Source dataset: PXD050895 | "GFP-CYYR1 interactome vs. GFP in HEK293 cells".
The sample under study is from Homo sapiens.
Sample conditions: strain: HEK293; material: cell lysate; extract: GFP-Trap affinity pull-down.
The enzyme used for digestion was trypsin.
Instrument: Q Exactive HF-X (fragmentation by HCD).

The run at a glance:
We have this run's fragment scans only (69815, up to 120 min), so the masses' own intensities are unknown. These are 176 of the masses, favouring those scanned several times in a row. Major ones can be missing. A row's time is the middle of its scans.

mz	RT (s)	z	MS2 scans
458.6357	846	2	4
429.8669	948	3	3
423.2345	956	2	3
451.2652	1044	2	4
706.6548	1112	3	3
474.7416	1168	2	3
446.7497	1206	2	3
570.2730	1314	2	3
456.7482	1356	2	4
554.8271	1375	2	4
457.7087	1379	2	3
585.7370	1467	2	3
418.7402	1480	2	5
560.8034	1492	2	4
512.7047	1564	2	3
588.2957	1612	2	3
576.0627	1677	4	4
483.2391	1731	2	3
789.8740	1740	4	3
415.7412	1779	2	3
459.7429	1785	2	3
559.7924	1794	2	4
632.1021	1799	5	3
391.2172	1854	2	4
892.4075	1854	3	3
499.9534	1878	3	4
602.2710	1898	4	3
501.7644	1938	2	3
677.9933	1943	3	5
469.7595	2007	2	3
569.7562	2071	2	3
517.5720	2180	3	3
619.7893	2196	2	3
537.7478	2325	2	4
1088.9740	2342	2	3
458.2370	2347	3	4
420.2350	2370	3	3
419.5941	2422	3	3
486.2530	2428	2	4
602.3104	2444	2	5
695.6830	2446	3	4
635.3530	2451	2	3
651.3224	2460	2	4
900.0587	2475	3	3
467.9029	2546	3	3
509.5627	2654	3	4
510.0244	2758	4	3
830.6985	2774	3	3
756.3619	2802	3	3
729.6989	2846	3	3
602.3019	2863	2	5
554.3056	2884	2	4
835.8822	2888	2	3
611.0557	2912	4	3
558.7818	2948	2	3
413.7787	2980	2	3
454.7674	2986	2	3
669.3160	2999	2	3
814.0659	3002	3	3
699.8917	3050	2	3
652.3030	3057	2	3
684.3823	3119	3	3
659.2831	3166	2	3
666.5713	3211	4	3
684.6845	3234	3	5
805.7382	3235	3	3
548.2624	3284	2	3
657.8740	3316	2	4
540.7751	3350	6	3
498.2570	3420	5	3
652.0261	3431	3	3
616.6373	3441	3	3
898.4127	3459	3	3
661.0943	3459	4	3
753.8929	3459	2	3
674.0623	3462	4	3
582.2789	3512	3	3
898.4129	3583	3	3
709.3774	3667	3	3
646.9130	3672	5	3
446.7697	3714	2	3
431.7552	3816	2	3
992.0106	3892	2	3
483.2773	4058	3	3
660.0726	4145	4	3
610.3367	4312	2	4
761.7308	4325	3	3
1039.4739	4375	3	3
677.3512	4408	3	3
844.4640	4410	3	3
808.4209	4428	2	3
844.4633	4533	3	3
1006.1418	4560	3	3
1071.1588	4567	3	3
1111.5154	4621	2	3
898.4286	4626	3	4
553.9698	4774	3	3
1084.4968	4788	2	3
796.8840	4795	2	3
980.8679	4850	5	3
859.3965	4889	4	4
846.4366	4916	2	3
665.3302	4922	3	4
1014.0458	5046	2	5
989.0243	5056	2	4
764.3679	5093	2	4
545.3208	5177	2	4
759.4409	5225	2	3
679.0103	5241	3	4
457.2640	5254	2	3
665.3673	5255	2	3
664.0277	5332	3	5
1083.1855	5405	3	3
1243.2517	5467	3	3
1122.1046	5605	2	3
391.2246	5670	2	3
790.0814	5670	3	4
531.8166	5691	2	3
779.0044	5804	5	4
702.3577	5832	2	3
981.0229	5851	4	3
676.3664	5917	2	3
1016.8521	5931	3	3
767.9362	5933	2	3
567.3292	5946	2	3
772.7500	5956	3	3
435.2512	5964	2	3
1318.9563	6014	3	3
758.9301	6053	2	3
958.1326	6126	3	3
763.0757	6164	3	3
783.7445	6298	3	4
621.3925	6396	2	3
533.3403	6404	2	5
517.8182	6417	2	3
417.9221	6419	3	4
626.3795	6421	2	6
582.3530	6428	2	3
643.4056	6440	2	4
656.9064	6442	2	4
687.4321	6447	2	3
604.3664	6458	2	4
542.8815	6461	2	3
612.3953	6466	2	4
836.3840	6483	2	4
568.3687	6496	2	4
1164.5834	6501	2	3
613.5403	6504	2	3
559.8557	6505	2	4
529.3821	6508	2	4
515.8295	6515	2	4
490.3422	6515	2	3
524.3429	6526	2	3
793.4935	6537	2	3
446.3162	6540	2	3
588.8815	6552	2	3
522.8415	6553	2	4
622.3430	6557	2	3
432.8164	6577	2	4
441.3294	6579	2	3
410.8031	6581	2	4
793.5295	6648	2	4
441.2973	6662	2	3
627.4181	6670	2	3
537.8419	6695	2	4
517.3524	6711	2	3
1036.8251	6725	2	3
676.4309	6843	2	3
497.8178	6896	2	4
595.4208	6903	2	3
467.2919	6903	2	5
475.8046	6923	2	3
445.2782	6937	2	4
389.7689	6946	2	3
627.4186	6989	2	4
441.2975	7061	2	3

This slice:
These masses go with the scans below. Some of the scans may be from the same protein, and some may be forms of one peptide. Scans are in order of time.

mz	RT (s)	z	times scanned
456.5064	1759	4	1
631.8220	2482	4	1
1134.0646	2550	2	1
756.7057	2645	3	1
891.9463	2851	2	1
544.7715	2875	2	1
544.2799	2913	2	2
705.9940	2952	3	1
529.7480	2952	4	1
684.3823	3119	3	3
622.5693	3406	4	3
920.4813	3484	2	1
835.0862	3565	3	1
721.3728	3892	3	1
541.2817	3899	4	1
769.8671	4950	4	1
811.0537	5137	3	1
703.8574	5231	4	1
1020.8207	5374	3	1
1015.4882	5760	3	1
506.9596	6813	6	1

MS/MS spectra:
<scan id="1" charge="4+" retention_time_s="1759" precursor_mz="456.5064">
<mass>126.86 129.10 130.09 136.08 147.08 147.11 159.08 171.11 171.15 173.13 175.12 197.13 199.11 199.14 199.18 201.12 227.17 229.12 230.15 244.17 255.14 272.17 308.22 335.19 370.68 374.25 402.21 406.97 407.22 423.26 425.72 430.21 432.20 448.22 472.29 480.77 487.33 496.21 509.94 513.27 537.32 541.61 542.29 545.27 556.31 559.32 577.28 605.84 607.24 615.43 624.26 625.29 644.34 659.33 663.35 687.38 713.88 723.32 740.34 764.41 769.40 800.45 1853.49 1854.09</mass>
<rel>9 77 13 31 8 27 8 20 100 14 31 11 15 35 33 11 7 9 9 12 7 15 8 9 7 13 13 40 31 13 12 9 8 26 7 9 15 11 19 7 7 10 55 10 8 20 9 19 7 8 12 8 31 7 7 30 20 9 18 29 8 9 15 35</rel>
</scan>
Ranked matches:
1. VVPTTDHIDTEKLKAR (prob. 99%)
From: TIP41-like protein (TIPRL, O75663)
Ion assignments:
* 175.12 = y1
* 374.25 = y3
* 487.33 = y4
* 244.17 = y4^2
* 615.43 = y5
* 308.22 = y5^2
* 423.26 = y7^2
* 480.77 = y8^2
* 537.32 = y9^2
* 605.84 = y10^2
* 663.35 = y11^2
* 713.88 = y12^2
* 764.41 = y13^2
* 509.94 = y13^3
* 542.29 = y14^3
* 406.97 = y14^4
* 199.14 = b2
* 171.15 = a2
* 407.22 = y14^4 iso1
Looks chimeric with: KFGDPVVQSDM[Oxidation]K (3+, m/z 456.23): y1 147.11, b4 448.22, y4 496.21, b5 545.27, y5 624.26, b6 644.34

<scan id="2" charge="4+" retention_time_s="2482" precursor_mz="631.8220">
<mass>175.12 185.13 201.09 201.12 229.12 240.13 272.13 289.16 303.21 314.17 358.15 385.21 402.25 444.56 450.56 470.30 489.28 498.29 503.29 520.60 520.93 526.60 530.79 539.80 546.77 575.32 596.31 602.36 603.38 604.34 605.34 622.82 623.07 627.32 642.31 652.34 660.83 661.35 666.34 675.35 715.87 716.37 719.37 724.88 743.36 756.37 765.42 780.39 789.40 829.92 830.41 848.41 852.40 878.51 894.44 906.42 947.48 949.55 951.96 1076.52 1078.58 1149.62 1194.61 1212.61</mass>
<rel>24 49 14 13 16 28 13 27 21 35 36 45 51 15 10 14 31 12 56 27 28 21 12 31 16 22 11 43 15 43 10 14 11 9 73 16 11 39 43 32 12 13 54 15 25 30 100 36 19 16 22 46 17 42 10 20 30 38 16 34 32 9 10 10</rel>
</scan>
Ranked matches:
1. EKLQRDLEAEHVEVEDTTLNR (prob. 99%)
From: BolA-like protein 2 (BOLA2, Q9H3K6)
Ion assignments:
* 175.12 = y1
* 289.16 = y2
* 402.25 = y3
* 503.29 = y4
* 604.34 = y5
* 719.37 = y6
* 848.41 = y7
* 947.48 = y8
* 1076.52 = y9
* 756.37 = y19^3
* 1212.61 = b10
* 675.35 = b11^2
* 450.56 = b11^3
* 724.88 = b12^2
* 789.40 = b13^2
* 526.60 = b13^3
* 830.41 = y7-18
* 240.13 = b2-18
* 1194.61 = b10-18
* 666.34 = b11-18^2
* 715.87 = b12-18^2
* 716.37 = b12-17^2
* 780.39 = b13-18^2
* 829.92 = b14-18^2
* 894.44 = b15-18^2
* 951.96 = b16-18^2
* 627.32 = precursor-18^4
* 201.09 = int(EA)
* 201.12 = int(DL-28)
* 229.12 = int(DL)
Looks chimeric with: LAEALYIADRK (2+, m/z 631.86): b2 185.13, y2 303.21, b3 314.17, b4 385.21, y4 489.28, b5 498.29, y5 602.36, y6 765.42, y7 878.51, y8 949.55, y9 1078.58, y10 1149.62

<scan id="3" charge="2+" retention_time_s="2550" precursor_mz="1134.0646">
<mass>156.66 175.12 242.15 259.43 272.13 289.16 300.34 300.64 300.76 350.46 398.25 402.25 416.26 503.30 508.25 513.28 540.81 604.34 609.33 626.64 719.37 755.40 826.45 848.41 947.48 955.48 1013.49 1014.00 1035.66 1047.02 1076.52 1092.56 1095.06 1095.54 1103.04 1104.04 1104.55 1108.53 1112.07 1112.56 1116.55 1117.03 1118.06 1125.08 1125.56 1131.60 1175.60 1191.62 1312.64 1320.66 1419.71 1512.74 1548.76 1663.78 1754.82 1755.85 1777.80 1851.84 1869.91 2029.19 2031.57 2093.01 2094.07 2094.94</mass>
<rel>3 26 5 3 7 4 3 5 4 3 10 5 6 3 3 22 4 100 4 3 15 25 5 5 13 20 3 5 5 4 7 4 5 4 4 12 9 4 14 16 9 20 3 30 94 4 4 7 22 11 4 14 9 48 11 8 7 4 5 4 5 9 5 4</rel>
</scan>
Compared with scan 2, the neutral mass is about 257.14 Da lighter. Shared peaks include that scan's y2, y3, y4, y5, y6, y7, y8 and y9. Moved by the same mass: scan 2's b10 to 955.48 (b8 here).
Ranked matches:
1. LQRDLEAEHVEVEDTTLNR (prob. 99%)
From: BolA-like protein 2 (BOLA2, Q9H3K6)
Ion assignments:
* 175.12 = y1
* 289.16 = y2
* 402.25 = y3
* 503.30 = y4
* 604.34 = y5
* 719.37 = y6
* 848.41 = y7
* 947.48 = y8
* 1076.52 = y9
* 1175.60 = y10
* 1312.64 = y11
* 1512.74 = y13
* 1869.91 = y16
* 1013.49 = y17^2
* 242.15 = b2
* 398.25 = b3
* 513.28 = b4
* 755.40 = b6
* 826.45 = b7
* 955.48 = b8
* 1092.56 = b9
* 1191.62 = b10
* 1320.66 = b11
* 1419.71 = b12
* 1548.76 = b13
* 1663.78 = b14
* 2093.01 = b18
* 1047.02 = b18^2
* 272.13 = y2-17
* 1851.84 = y16-18
* 609.33 = b5-17
* 1125.08 = precursor-18^2
* 1125.56 = precursor-17^2
* 1014.00 = y17^2 iso1

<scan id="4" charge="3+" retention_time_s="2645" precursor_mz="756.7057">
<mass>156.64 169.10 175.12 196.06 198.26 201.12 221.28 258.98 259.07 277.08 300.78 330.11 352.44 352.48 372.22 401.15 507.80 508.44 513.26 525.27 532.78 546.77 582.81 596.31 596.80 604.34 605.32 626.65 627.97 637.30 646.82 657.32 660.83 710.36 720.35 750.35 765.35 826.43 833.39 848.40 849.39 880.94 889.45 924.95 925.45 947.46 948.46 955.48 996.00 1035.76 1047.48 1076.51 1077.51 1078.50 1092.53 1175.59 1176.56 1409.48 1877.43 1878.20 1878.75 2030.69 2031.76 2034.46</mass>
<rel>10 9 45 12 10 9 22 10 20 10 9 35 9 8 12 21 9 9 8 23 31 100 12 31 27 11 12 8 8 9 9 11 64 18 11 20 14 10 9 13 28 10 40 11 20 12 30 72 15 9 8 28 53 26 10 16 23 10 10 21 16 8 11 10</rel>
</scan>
Relative to scan 3, this peptide measures about 0.98 Da heavier. Recurring here: that scan's b7, b8, b9 and y1. Shifted by that mass, divided by the ion's charge: that scan's b18^2 to 1047.48, y5 to 605.32, y6 to 720.35, y7 to 849.39, y8 to 948.46.
Ranked matches:
1. LQRDLEAEHVEVEDTTLN[Deamidated]R (prob. 98%)
From: BolA-like protein 2 (BOLA2, Q9H3K6)
Ion assignments:
* 175.12 = y1
* 605.32 = y5
* 720.35 = y6
* 849.39 = y7
* 948.46 = y8
* 1077.51 = y9
* 1176.56 = y10
* 657.32 = y11^2
* 826.43 = b7
* 955.48 = b8
* 1092.53 = b9
* 546.77 = b9^2
* 596.31 = b10^2
* 660.83 = b11^2
* 710.36 = b12^2
* 1047.48 = b18^2

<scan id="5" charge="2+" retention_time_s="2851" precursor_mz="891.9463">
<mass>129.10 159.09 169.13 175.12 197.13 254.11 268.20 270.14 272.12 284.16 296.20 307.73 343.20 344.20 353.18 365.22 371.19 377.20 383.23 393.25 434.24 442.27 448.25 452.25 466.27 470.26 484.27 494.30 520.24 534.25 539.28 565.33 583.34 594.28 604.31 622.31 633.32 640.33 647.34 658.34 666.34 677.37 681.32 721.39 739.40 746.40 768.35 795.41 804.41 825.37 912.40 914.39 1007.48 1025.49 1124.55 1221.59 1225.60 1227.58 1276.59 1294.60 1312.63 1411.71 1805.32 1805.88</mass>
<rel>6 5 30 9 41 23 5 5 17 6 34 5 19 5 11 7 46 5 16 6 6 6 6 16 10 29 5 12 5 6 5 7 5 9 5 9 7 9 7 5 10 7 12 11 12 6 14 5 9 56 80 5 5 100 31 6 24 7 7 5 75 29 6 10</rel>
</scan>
Ranked matches:
1. SSPVVSTVLSGSSGSSSTR via the M+1 peak (prob. 90%)
From: Protein transport protein Sec24B (SEC24B, O95487)
Ion assignments:
* 175.12 = y1
* 594.28 = y6
* 681.32 = y7
* 768.35 = y8
* 825.37 = y9
* 912.40 = y10
* 1025.49 = y11
* 1124.55 = y12
* 1225.60 = y13
* 1312.63 = y14
* 1411.71 = y15
* 804.41 = y17^2
* 272.12 = b3
* 371.19 = b4
* 470.26 = b5
* 658.34 = b7
* 520.24 = y5-17
* 1007.48 = y11-18
* 604.31 = y13-18^2
* 795.41 = y17-18^2
* 254.11 = b3-18
* 353.18 = b4-18
* 452.25 = b5-18
* 539.28 = b6-18
* 640.33 = b7-18
* 739.40 = b8-18
* 343.20 = a4
* 442.27 = a5
* 169.13 = int(PV-28)
* 197.13 = int(PV)
* 284.16 = int(SPV)
* 296.20 = int(PVV)
* 383.23 = int(SPVV)
* 484.27 = int(PVVST)

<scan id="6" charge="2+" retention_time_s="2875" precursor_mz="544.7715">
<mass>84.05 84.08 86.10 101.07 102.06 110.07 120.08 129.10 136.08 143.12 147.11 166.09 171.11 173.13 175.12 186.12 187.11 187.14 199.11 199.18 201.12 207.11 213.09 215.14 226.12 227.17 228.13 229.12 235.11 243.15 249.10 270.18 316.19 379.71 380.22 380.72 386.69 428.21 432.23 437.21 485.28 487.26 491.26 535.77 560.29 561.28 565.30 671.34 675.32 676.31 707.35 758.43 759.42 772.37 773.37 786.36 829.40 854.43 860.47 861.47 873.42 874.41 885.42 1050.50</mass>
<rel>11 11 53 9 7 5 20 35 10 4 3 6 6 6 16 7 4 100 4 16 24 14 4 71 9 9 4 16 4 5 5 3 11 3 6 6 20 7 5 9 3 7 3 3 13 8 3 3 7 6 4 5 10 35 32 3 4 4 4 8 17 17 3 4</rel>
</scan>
Ranked matches:
1. TLTPDQWAR via the M+1 peak (prob. 75%)
2. TLTPDQ[Deamidated]WAR (prob. 10%)
3. something unlisted (prob. 15%)
The extra dalton could be deamidation or an isotope peak.
From: BolA-like protein 2 (BOLA2, Q9H3K6)
Ion assignments, taking the likeliest candidate:
* 175.12 = y1
* 432.23 = y3
* 560.29 = y4
* 675.32 = y5
* 772.37 = y6
* 386.69 = y6^2
* 873.42 = y7
* 437.21 = y7^2
* 215.14 = b2
* 316.19 = b3
* 428.21 = y7-18^2
* 187.14 = a2
* 535.77 = precursor-17^2
* 171.11 = int(TP-28)
* 199.11 = int(TP)
* 213.09 = int(PD)
* 84.05 = Imm-Q-17
* 86.10 = Imm-L/I
* 101.07 = Imm-Q

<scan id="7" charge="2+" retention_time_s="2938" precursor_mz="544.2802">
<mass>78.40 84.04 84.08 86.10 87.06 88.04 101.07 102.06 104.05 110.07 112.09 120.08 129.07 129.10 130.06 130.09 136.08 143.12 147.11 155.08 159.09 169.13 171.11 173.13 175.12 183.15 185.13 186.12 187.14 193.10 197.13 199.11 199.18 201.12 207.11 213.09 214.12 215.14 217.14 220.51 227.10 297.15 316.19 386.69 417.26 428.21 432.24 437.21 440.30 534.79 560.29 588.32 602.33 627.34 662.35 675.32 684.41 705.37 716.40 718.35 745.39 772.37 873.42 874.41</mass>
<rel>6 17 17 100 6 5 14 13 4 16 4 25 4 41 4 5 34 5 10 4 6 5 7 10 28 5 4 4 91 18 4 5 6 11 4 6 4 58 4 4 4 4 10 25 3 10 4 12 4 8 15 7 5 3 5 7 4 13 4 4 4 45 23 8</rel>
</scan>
Ranked matches:
1. TLTPDQWAR (prob. 99%)
From: BolA-like protein 2 (BOLA2, Q9H3K6)
Ion assignments:
* 175.12 = y1
* 432.24 = y3
* 560.29 = y4
* 675.32 = y5
* 772.37 = y6
* 386.69 = y6^2
* 873.42 = y7
* 437.21 = y7^2
* 215.14 = b2
* 316.19 = b3
* 428.21 = y7-18^2
* 197.13 = b2-18
* 187.14 = a2
* 171.11 = int(TP-28)
* 199.11 = int(TP)
* 213.09 = int(PD)
* 84.04 = Imm-Q-17
* 86.10 = Imm-L/I
* 88.04 = Imm-D
* 101.07 = Imm-Q
* 112.09 = Imm-R-17
* 159.09 = Imm-W

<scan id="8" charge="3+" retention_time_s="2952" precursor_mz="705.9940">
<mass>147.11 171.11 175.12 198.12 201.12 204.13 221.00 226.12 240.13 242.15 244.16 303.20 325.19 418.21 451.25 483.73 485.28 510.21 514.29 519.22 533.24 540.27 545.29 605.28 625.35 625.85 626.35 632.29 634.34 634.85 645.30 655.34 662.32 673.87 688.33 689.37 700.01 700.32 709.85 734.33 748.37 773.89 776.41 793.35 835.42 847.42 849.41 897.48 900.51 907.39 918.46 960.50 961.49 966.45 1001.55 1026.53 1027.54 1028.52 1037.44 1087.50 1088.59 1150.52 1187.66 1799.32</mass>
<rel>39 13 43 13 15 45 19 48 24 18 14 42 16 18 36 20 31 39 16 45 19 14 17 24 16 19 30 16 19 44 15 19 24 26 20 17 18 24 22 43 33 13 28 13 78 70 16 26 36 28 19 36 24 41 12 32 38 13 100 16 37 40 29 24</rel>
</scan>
Ranked matches:
1. QFRTEMEDLMSSKDDVGK (prob. 99%)
From: Myosin-9 (MYH9, P35579)
Ion assignments:
* 147.11 = y1
* 204.13 = y2
* 303.20 = y3
* 748.37 = y7
* 835.42 = y8
* 418.21 = y8^2
* 966.45 = y9
* 483.73 = y9^2
* 540.27 = y10^2
* 662.32 = b5
* 1037.44 = b8
* 519.22 = b8^2
* 1150.52 = b9
* 907.39 = b15^2
* 645.30 = b5-17
* 510.21 = b8-18^2
* 632.29 = b10-18^2
* 700.32 = precursor-17^3
Looks chimeric with: IRQQEIEEKLIEEETAR (3+, m/z 705.37): y1 175.12, y5 605.28, y6 734.33, y7 847.42, b7 897.48, y8 960.50, y9 1088.59

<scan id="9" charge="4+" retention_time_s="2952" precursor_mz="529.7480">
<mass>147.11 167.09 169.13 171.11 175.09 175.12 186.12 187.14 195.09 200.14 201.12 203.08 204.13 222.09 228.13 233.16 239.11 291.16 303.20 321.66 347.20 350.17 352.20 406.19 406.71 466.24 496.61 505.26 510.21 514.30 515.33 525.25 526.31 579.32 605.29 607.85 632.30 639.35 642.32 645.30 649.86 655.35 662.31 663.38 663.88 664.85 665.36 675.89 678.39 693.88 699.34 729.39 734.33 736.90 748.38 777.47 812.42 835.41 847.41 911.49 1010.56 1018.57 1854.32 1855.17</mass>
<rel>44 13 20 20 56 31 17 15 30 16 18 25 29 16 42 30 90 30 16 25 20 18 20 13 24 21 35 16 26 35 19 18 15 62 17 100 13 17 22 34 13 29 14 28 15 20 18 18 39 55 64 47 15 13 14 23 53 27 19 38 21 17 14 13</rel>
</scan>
The same neutral mass as scan 8, at another charge and at about the same time. The peaks in common include that scan's y1, y2, y3, y7 and y8.
Ranked matches:
1. QFRTEMEDLMSSKDDVGK (prob. 90%)
From: Myosin-9 (MYH9, P35579)
Ion assignments:
* 147.11 = y1
* 204.13 = y2
* 303.20 = y3
* 748.38 = y7
* 835.41 = y8
* 662.31 = y12^2
* 186.12 = y2-18
* 645.30 = b5-17
* 510.21 = b8-18^2
* 525.25 = precursor-18^4

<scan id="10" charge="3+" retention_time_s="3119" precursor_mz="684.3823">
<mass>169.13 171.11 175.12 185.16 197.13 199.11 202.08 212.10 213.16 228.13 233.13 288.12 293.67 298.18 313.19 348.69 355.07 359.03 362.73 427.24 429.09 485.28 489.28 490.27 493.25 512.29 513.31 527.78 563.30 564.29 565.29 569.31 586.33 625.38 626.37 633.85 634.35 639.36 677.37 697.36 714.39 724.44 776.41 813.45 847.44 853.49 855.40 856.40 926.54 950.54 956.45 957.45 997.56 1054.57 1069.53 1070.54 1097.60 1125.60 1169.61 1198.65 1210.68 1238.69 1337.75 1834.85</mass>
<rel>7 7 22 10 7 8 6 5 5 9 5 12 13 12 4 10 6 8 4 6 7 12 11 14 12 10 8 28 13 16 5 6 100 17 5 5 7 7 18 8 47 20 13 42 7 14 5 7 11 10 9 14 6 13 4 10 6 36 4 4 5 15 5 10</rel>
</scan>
Ranked matches: no confident match

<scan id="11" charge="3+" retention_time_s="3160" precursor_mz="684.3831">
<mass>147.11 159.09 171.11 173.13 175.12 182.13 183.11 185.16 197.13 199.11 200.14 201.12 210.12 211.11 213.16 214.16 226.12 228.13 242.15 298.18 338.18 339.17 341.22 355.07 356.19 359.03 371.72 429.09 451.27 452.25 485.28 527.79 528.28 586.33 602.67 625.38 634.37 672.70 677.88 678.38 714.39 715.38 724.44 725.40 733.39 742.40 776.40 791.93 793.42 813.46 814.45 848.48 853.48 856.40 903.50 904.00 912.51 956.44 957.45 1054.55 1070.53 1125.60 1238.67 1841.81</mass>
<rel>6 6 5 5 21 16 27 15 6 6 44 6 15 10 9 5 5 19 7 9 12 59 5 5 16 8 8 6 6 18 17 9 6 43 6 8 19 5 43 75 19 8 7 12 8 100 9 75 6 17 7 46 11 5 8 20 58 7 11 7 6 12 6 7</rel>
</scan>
Ranked matches:
1. NILLVHYNSVSHLHKM[Oxidation]K via the M+2 peak (prob. 40%)
2. LIEPEEVARLWGIQKNR (prob. 5%)
3. something unlisted (prob. 55%)
More than one sequence is compatible with the scan.
From: Zinc finger homeobox protein 2 (ZFHX2, Q9C0A1), if the peptide is right
Ion assignments, taking the likeliest candidate:
* 147.11 = y1
* 228.13 = b2
* 341.22 = b3
* 527.79 = b9^2
* 210.12 = b2-18
* 211.11 = b2-17
* 200.14 = a2

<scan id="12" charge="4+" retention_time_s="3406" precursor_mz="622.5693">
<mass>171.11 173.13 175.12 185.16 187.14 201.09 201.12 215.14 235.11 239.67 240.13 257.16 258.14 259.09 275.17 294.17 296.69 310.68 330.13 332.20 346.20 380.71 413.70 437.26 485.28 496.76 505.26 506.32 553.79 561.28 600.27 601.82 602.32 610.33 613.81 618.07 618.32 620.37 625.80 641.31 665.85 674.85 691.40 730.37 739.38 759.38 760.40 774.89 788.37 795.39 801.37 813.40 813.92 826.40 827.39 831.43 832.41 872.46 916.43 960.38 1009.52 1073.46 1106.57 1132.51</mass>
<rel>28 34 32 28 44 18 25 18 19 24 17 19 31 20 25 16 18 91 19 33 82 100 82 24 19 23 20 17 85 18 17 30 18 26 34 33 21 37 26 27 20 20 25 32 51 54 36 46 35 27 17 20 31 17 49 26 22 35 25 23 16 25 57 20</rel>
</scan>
Ranked matches:
1. HRLVNAC[Dioxidation]LAEELPHIHAFEQK (prob. 90%)
From: BolA-like protein 2 (BOLA2, Q9H3K6)
Ion assignments:
* 275.17 = y2
* 759.38 = y6
* 872.46 = y7
* 1009.52 = y8
* 505.26 = y8^2
* 1106.57 = y9
* 553.79 = y9^2
* 610.33 = y10^2
* 674.85 = y11^2
* 739.38 = y12^2
* 774.89 = y13^2
* 831.43 = y14^2
* 294.17 = b2
* 506.32 = b4
* 620.37 = b5
* 310.68 = b5^2
* 691.40 = b6
* 346.20 = b6^2
* 826.40 = b7
* 413.70 = b7^2
* 257.16 = y2-18
* 258.14 = y2-17
* 601.82 = y10-17^2
* 665.85 = y11-18^2
* 730.37 = y12-18^2
* 496.76 = b9-18^2
* 561.28 = b10-18^2
* 625.80 = b11-18^2
* 618.07 = precursor-18^4
* 618.32 = precursor-17^4
* 201.09 = int(AE)
* 259.09 = int(EE)
* 330.13 = int(AEE)

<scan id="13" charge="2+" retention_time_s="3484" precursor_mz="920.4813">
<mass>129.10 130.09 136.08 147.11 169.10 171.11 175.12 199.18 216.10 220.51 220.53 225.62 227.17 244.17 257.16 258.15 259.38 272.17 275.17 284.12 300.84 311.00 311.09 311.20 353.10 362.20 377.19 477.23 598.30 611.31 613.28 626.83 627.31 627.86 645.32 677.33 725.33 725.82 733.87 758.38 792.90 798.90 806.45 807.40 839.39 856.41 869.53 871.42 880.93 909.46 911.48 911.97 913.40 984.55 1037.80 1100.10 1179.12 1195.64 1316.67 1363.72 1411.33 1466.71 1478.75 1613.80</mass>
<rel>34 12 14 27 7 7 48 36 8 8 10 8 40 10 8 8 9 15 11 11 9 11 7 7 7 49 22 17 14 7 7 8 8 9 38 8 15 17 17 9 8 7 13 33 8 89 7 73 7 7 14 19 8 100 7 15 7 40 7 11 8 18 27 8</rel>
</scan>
Ranked matches:
1. LIFPERIDPNPADSQK (prob. 99%)
From: TIP41-like protein (TIPRL, O75663)
Ion assignments:
* 147.11 = y1
* 275.17 = y2
* 362.20 = y3
* 477.23 = y4
* 645.32 = y6
* 856.41 = y8
* 1466.71 = y13
* 733.87 = y13^2
* 1613.80 = y14
* 807.40 = y14^2
* 227.17 = b2
* 869.53 = b7
* 984.55 = b8
* 1195.64 = b10
* 1363.72 = b12
* 1478.75 = b13
* 129.10 = y1-18
* 130.09 = y1-17
* 257.16 = y2-18
* 258.15 = y2-17
* 627.31 = y6-18
* 839.39 = y8-17
* 798.90 = y14-17^2
* 199.18 = a2
* 911.48 = precursor-18^2
* 911.97 = precursor-17^2
* 169.10 = int(PA)
* 216.10 = int(SQ)
* 284.12 = int(PAD)
* 611.31 = int(PERID)

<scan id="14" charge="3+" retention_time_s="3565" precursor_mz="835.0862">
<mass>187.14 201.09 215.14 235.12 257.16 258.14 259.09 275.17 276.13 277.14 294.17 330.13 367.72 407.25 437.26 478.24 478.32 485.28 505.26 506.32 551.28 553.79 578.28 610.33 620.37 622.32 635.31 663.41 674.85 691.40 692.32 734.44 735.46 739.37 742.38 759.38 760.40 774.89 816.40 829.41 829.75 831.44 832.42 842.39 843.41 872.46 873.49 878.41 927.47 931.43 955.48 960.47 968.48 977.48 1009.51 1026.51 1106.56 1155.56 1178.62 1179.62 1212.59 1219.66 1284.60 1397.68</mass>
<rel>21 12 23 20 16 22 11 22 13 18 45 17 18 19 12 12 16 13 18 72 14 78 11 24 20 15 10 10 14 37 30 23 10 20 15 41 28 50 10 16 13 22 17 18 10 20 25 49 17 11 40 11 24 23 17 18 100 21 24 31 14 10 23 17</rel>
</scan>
Relative to scan 12, the neutral mass is about 15.99 Da heavier. Recurring here: scan 12's y8^2, y9, y9^2, y10^2, y11^2, y12^2, y13^2 and y14^2. Shifted by that mass: that scan's b7 to 842.39.
Ranked matches:
1. HRLVNAC[Trioxidation]LAEELPHIHAFEQK (prob. 90%)
From: BolA-like protein 2 (BOLA2, Q9H3K6)
Ion assignments:
* 275.17 = y2
* 551.28 = y4
* 622.32 = y5
* 759.38 = y6
* 872.46 = y7
* 1009.51 = y8
* 505.26 = y8^2
* 1106.56 = y9
* 553.79 = y9^2
* 1219.66 = y10
* 610.33 = y10^2
* 674.85 = y11^2
* 739.37 = y12^2
* 774.89 = y13^2
* 831.44 = y14^2
* 294.17 = b2
* 407.25 = b3
* 506.32 = b4
* 620.37 = b5
* 691.40 = b6
* 842.39 = b7
* 955.48 = b8
* 478.24 = b8^2
* 1026.51 = b9
* 1155.56 = b10
* 578.28 = b10^2
* 1284.60 = b11
* 1397.68 = b12
* 816.40 = b14^2
* 257.16 = y2-18
* 258.14 = y2-17
* 277.14 = b2-17
* 968.48 = b17-17^2
* 478.32 = a4
* 829.41 = precursor-17^3
* 201.09 = int(AE)
* 235.12 = int(PH)
* 259.09 = int(EE)
* 330.13 = int(AEE)

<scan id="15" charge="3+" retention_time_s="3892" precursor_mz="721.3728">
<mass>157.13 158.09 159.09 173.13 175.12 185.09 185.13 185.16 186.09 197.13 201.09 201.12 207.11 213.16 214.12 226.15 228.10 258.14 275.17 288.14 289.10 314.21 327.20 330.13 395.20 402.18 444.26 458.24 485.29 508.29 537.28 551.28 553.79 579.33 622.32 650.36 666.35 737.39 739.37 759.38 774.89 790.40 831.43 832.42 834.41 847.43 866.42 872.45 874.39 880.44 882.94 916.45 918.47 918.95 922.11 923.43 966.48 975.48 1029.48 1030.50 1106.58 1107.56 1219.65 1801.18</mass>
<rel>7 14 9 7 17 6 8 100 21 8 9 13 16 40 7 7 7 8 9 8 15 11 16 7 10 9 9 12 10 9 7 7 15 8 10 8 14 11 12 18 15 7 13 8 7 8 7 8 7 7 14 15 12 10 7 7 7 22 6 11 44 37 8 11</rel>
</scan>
Against scan 12, this peptide measures about 325.15 Da lighter. The peaks in common include that scan's y2, y6, y7, y9, y9^2, y12^2, y13^2 and y14^2.
Ranked matches:
1. LVNACLAEELPHIHAFEQK (prob. 99%)
From: BolA-like protein 2 (BOLA2, Q9H3K6)
Ion assignments:
* 275.17 = y2
* 551.28 = y4
* 622.32 = y5
* 759.38 = y6
* 872.45 = y7
* 1106.58 = y9
* 553.79 = y9^2
* 1219.65 = y10
* 739.37 = y12^2
* 774.89 = y13^2
* 831.43 = y14^2
* 882.94 = y15^2
* 918.47 = y16^2
* 975.48 = y17^2
* 213.16 = b2
* 327.20 = b3
* 258.14 = y2-17
* 966.48 = y17-18^2
* 185.16 = a2
* 157.13 = int(LA-28)
* 158.09 = int(NA-28)
* 185.13 = int(LA)
* 186.09 = int(NA)
* 201.09 = int(AE)
* 214.12 = int(VN)
* 288.14 = int(ACL)
* 289.10 = int(NAC)
* 330.13 = int(AEE)
* 402.18 = int(NACL)

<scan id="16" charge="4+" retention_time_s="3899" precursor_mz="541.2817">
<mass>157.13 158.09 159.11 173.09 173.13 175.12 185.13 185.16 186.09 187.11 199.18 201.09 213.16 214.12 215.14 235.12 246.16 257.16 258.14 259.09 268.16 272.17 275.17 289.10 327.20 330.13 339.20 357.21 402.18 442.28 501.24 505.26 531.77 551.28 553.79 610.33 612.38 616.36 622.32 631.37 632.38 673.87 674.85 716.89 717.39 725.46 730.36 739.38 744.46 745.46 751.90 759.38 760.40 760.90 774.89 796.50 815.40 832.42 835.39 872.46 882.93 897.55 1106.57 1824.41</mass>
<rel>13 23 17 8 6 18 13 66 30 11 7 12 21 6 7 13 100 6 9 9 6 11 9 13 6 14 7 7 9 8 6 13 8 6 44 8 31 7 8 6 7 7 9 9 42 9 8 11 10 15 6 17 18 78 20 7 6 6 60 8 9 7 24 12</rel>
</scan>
The same neutral mass as scan 15, at another charge and at about the same time. Recurring here: that scan's y5, y6, y7, y9, y9^2, y12^2, y13^2 and y15^2.
Ranked matches:
1. LVNACLAEELPHIHAFEQK (prob. 99%)
From: BolA-like protein 2 (BOLA2, Q9H3K6)
Ion assignments:
* 275.17 = y2
* 551.28 = y4
* 622.32 = y5
* 759.38 = y6
* 872.46 = y7
* 505.26 = y8^2
* 1106.57 = y9
* 553.79 = y9^2
* 610.33 = y10^2
* 674.85 = y11^2
* 739.38 = y12^2
* 774.89 = y13^2
* 882.93 = y15^2
* 213.16 = b2
* 327.20 = b3
* 501.24 = b5
* 257.16 = y2-18
* 258.14 = y2-17
* 730.36 = y12-18^2
* 185.16 = a2
* 289.10 = int(NAC)
* 330.13 = int(AEE)
* 402.18 = int(NACL)
Looks chimeric with: ALTALGLAVPR (2+, m/z 541.34): y1 175.12, b2 185.13, y2 272.17, b4 357.21, y4 442.28, y6 612.38, y7 725.46, y8 796.50, y9 897.55

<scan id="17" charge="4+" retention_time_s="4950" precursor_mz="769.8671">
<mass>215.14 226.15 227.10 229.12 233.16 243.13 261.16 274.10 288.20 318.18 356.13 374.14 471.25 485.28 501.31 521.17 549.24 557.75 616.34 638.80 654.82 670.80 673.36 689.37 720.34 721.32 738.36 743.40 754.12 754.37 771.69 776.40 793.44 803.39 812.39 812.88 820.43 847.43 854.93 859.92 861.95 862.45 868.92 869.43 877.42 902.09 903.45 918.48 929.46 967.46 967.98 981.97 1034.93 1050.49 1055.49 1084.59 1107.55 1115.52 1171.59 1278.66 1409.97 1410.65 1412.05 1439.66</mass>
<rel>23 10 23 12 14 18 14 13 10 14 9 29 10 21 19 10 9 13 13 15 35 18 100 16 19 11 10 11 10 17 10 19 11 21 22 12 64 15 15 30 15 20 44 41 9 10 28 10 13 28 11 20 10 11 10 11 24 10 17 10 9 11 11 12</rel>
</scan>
Ranked matches:
1. SADVEKLADELHMPSLPEM[Oxidation]M[Oxidation]FGDNVLR (prob. 99%)
From: TIP41-like protein (TIPRL, O75663)
Ion assignments:
* 288.20 = y2
* 501.31 = y4
* 616.34 = y5
* 673.36 = y6
* 820.43 = y7
* 967.46 = y8
* 557.75 = y9^2
* 670.80 = y11^2
* 902.09 = y23^3
* 274.10 = b3
* 743.40 = b7
* 929.46 = b9
* 1171.59 = b11
* 654.82 = b12^2
* 1439.66 = b13
* 720.34 = b13^2
* 812.39 = b15^2
* 868.92 = b16^2
* 981.97 = b18^2
* 1055.49 = b19^2
* 549.24 = y9-17^2
* 638.80 = y11-64^2
* 803.39 = b15-18^2
* 859.92 = b16-18^2
* 215.14 = int(EL-28)
* 227.10 = int(PE)
* 229.12 = int(VE)
* 243.13 = int(EL)
* 356.13 = int(PEM[Oxidation]-18)
* 374.14 = int(PEM[Oxidation])
* 521.17 = int(PEM[Oxidation]M[Oxidation])

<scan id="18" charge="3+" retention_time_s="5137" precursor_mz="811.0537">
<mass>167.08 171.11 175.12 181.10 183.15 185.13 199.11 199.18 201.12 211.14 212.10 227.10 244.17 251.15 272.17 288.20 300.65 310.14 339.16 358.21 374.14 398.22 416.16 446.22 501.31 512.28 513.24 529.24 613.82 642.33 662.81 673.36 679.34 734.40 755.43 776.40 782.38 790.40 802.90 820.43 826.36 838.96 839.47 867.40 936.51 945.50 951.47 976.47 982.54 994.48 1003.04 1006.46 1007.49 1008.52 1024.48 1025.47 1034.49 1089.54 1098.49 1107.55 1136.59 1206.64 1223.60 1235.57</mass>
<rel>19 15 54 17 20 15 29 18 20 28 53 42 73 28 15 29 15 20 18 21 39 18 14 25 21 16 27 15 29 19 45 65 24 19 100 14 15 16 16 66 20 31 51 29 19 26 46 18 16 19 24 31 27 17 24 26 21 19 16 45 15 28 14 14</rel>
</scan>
Compared with scan 17, the neutral mass is about 645.30 Da lighter. Shared peaks include scan 17's y2, y4, y6 and y7.
Ranked matches:
1. LADELHMPSLPEM[Oxidation]MFGDNVLR (prob. 98%)
From: TIP41-like protein (TIPRL, O75663)
Ion assignments:
* 175.12 = y1
* 288.20 = y2
* 501.31 = y4
* 673.36 = y6
* 820.43 = y7
* 951.47 = y8
* 1098.49 = y9
* 662.81 = y11^2
* 185.13 = b2
* 679.34 = b6
* 994.48 = b9
* 1107.55 = b10
* 976.47 = b9-18
* 1089.54 = b10-18
* 374.14 = int(PEM[Oxidation])

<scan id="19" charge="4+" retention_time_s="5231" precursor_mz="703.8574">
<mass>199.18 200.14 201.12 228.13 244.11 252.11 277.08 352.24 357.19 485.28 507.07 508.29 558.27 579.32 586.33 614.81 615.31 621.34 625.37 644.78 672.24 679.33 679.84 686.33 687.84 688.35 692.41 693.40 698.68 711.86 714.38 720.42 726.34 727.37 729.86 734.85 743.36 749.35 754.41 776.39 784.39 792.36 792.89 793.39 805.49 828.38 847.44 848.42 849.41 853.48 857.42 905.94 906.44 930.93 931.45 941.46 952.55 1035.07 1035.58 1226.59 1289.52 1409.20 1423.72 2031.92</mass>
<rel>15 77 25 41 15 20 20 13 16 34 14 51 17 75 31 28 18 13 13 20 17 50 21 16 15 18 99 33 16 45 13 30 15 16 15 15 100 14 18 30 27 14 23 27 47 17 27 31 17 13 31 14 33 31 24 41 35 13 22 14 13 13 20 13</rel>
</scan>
Ranked matches:
1. NHLNQVGHTGGLEQVEM[Oxidation]FLLAYAVR (prob. 99%)
From: Ubiquitin thioesterase otulin (OTULIN, Q96BN8)
Ion assignments:
* 508.29 = y4
* 579.32 = y5
* 692.41 = y6
* 805.49 = y7
* 952.55 = y8
* 252.11 = b2
* 558.27 = b11^2
* 614.81 = b12^2
* 679.33 = b13^2
* 743.36 = b14^2
* 792.89 = b15^2
* 857.42 = b16^2
* 930.93 = b17^2
* 688.35 = b6-18
* 734.85 = b14-17^2
* 848.42 = b16-18^2
* 200.14 = int(LN-28)
* 228.13 = int(LN)
* 277.08 = int(EM[Oxidation])
* 793.39 = b15^2 iso1

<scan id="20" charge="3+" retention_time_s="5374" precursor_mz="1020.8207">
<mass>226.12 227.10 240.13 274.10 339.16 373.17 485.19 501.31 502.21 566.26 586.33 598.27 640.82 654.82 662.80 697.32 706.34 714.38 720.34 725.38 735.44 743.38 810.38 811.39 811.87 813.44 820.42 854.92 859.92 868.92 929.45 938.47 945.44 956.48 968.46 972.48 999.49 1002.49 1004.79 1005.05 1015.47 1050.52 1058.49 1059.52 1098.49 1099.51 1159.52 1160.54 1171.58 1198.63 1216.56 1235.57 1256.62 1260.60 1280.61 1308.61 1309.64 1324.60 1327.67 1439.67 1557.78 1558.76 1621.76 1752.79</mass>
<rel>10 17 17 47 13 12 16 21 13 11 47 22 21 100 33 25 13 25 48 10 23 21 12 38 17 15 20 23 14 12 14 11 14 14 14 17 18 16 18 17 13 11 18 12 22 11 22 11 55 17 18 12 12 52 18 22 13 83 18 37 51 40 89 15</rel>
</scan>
Relative to scan 17, this peptide measures about 16.00 Da lighter. Shared peaks include that scan's b9, b11, b12^2, b13, b13^2, b16^2, y4 and y7. Moved by the same mass, divided by the ion's charge: that scan's y11^2 to 662.80.
Ranked matches:
1. SADVEKLADELHMPSLPEMM[Oxidation]FGDNVLR (prob. 60%)
2. SADVEKLADELHMPSLPEM[Oxidation]MFGDNVLR (prob. 35%)
The doubt is over which residue is modified.
From: TIP41-like protein (TIPRL, O75663)
Ion assignments, taking the likeliest candidate:
* 501.31 = y4
* 820.42 = y7
* 1098.49 = y9
* 1324.60 = y11
* 662.80 = y11^2
* 1621.76 = y14
* 811.39 = y14^2
* 1752.79 = y15
* 945.44 = y16^2
* 1159.52 = y20^2
* 274.10 = b3
* 373.17 = b4
* 502.21 = b5
* 743.38 = b7
* 929.45 = b9
* 1058.49 = b10
* 1171.58 = b11
* 654.82 = b12^2
* 1439.67 = b13
* 720.34 = b13^2
* 868.92 = b16^2
* 725.38 = b7-18
* 859.92 = b16-18^2
* 227.10 = int(PE)

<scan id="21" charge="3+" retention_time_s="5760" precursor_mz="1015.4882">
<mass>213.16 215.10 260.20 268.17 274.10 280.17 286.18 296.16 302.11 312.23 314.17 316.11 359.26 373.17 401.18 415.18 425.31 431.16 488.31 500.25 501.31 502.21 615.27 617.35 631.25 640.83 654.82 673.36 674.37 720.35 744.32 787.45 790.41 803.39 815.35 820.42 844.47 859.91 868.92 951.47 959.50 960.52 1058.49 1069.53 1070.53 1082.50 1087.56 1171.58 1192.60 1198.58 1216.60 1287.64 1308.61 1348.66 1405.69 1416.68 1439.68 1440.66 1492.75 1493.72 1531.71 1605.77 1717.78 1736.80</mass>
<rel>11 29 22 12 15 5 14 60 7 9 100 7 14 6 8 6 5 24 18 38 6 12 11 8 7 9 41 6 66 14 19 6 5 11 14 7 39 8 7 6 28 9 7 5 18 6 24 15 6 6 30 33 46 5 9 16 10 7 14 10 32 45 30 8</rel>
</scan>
Against scan 17, the neutral mass is about 32.00 Da lighter. Recurring here: scan 17's b11, b12^2, b13, b13^2, b16^2, y4, y6 and y7.
Ranked matches:
1. SADVEKLADELHMPSLPEMMFGDNVLR (prob. 99%)
From: TIP41-like protein (TIPRL, O75663)
Ion assignments:
* 501.31 = y4
* 673.36 = y6
* 820.42 = y7
* 951.47 = y8
* 1082.50 = y9
* 1308.61 = y11
* 1605.77 = y14
* 803.39 = y14^2
* 1736.80 = y15
* 274.10 = b3
* 373.17 = b4
* 502.21 = b5
* 1058.49 = b10
* 1171.58 = b11
* 654.82 = b12^2
* 1439.68 = b13
* 720.35 = b13^2
* 868.92 = b16^2
* 859.91 = b16-18^2
* 316.11 = int(ADE)
* 415.18 = int(ADVE)

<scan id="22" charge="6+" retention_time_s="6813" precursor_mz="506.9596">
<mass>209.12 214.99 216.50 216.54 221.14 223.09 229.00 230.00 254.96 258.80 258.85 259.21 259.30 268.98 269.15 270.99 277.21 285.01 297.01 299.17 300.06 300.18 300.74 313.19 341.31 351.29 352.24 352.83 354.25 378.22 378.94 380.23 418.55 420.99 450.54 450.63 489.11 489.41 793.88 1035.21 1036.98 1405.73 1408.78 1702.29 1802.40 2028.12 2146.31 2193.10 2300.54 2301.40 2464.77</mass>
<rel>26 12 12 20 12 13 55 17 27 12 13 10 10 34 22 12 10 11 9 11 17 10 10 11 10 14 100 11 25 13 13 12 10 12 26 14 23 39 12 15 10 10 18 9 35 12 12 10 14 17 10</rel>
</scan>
Ranked matches: not identified

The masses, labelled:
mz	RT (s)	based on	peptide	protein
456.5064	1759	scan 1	VVPTTDHIDTEKLKAR	TIPRL
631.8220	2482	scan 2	EKLQRDLEAEHVEVEDTTLNR	BOLA2
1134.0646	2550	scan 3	LQRDLEAEHVEVEDTTLNR	BOLA2
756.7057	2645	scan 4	LQRDLEAEHVEVEDTTLN[Deamidated]R	BOLA2
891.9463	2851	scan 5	SSPVVSTVLSGSSGSSSTR via the M+1 peak	SEC24B
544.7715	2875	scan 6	TLTPDQWAR via the M+1 peak (uncertain)	BOLA2
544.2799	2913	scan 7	TLTPDQWAR	BOLA2
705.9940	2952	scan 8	QFRTEMEDLMSSKDDVGK	MYH9
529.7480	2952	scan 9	QFRTEMEDLMSSKDDVGK	MYH9
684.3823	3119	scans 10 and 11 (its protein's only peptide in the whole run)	NILLVHYNSVSHLHKM[Oxidation]K via the M+2 peak (only a guess)	ZFHX2, if the peptide is right (rests on one peptide)
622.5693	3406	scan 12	HRLVNAC[Dioxidation]LAEELPHIHAFEQK	BOLA2
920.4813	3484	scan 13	LIFPERIDPNPADSQK	TIPRL
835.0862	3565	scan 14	HRLVNAC[Trioxidation]LAEELPHIHAFEQK	BOLA2
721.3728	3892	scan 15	LVNACLAEELPHIHAFEQK	BOLA2
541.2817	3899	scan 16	LVNACLAEELPHIHAFEQK	BOLA2
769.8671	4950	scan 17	SADVEKLADELHMPSLPEM[Oxidation]M[Oxidation]FGDNVLR	TIPRL
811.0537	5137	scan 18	LADELHMPSLPEM[Oxidation]MFGDNVLR	TIPRL
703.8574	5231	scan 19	NHLNQVGHTGGLEQVEM[Oxidation]FLLAYAVR	OTULIN
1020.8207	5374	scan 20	SADVEKLADELHMPSLPEMM[Oxidation]FGDNVLR (site uncertain)	TIPRL
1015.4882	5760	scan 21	SADVEKLADELHMPSLPEMMFGDNVLR	TIPRL
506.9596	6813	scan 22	unknown	-

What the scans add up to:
- Scans 1, 13, 17, 18, 20 and 21: 4 peptides of TIP41-like protein (TIPRL, O75663). These scans cover residues 30-56, 129-144 and 252-267 of its 272 residues.
- Scans 2, 3, 4, 6, 7, 12, 14, 15 and 16: 5 peptides of BolA-like protein 2 (BOLA2, Q9H3K6). These scans cover residues 10-30 and 53-82 of its 86 residues.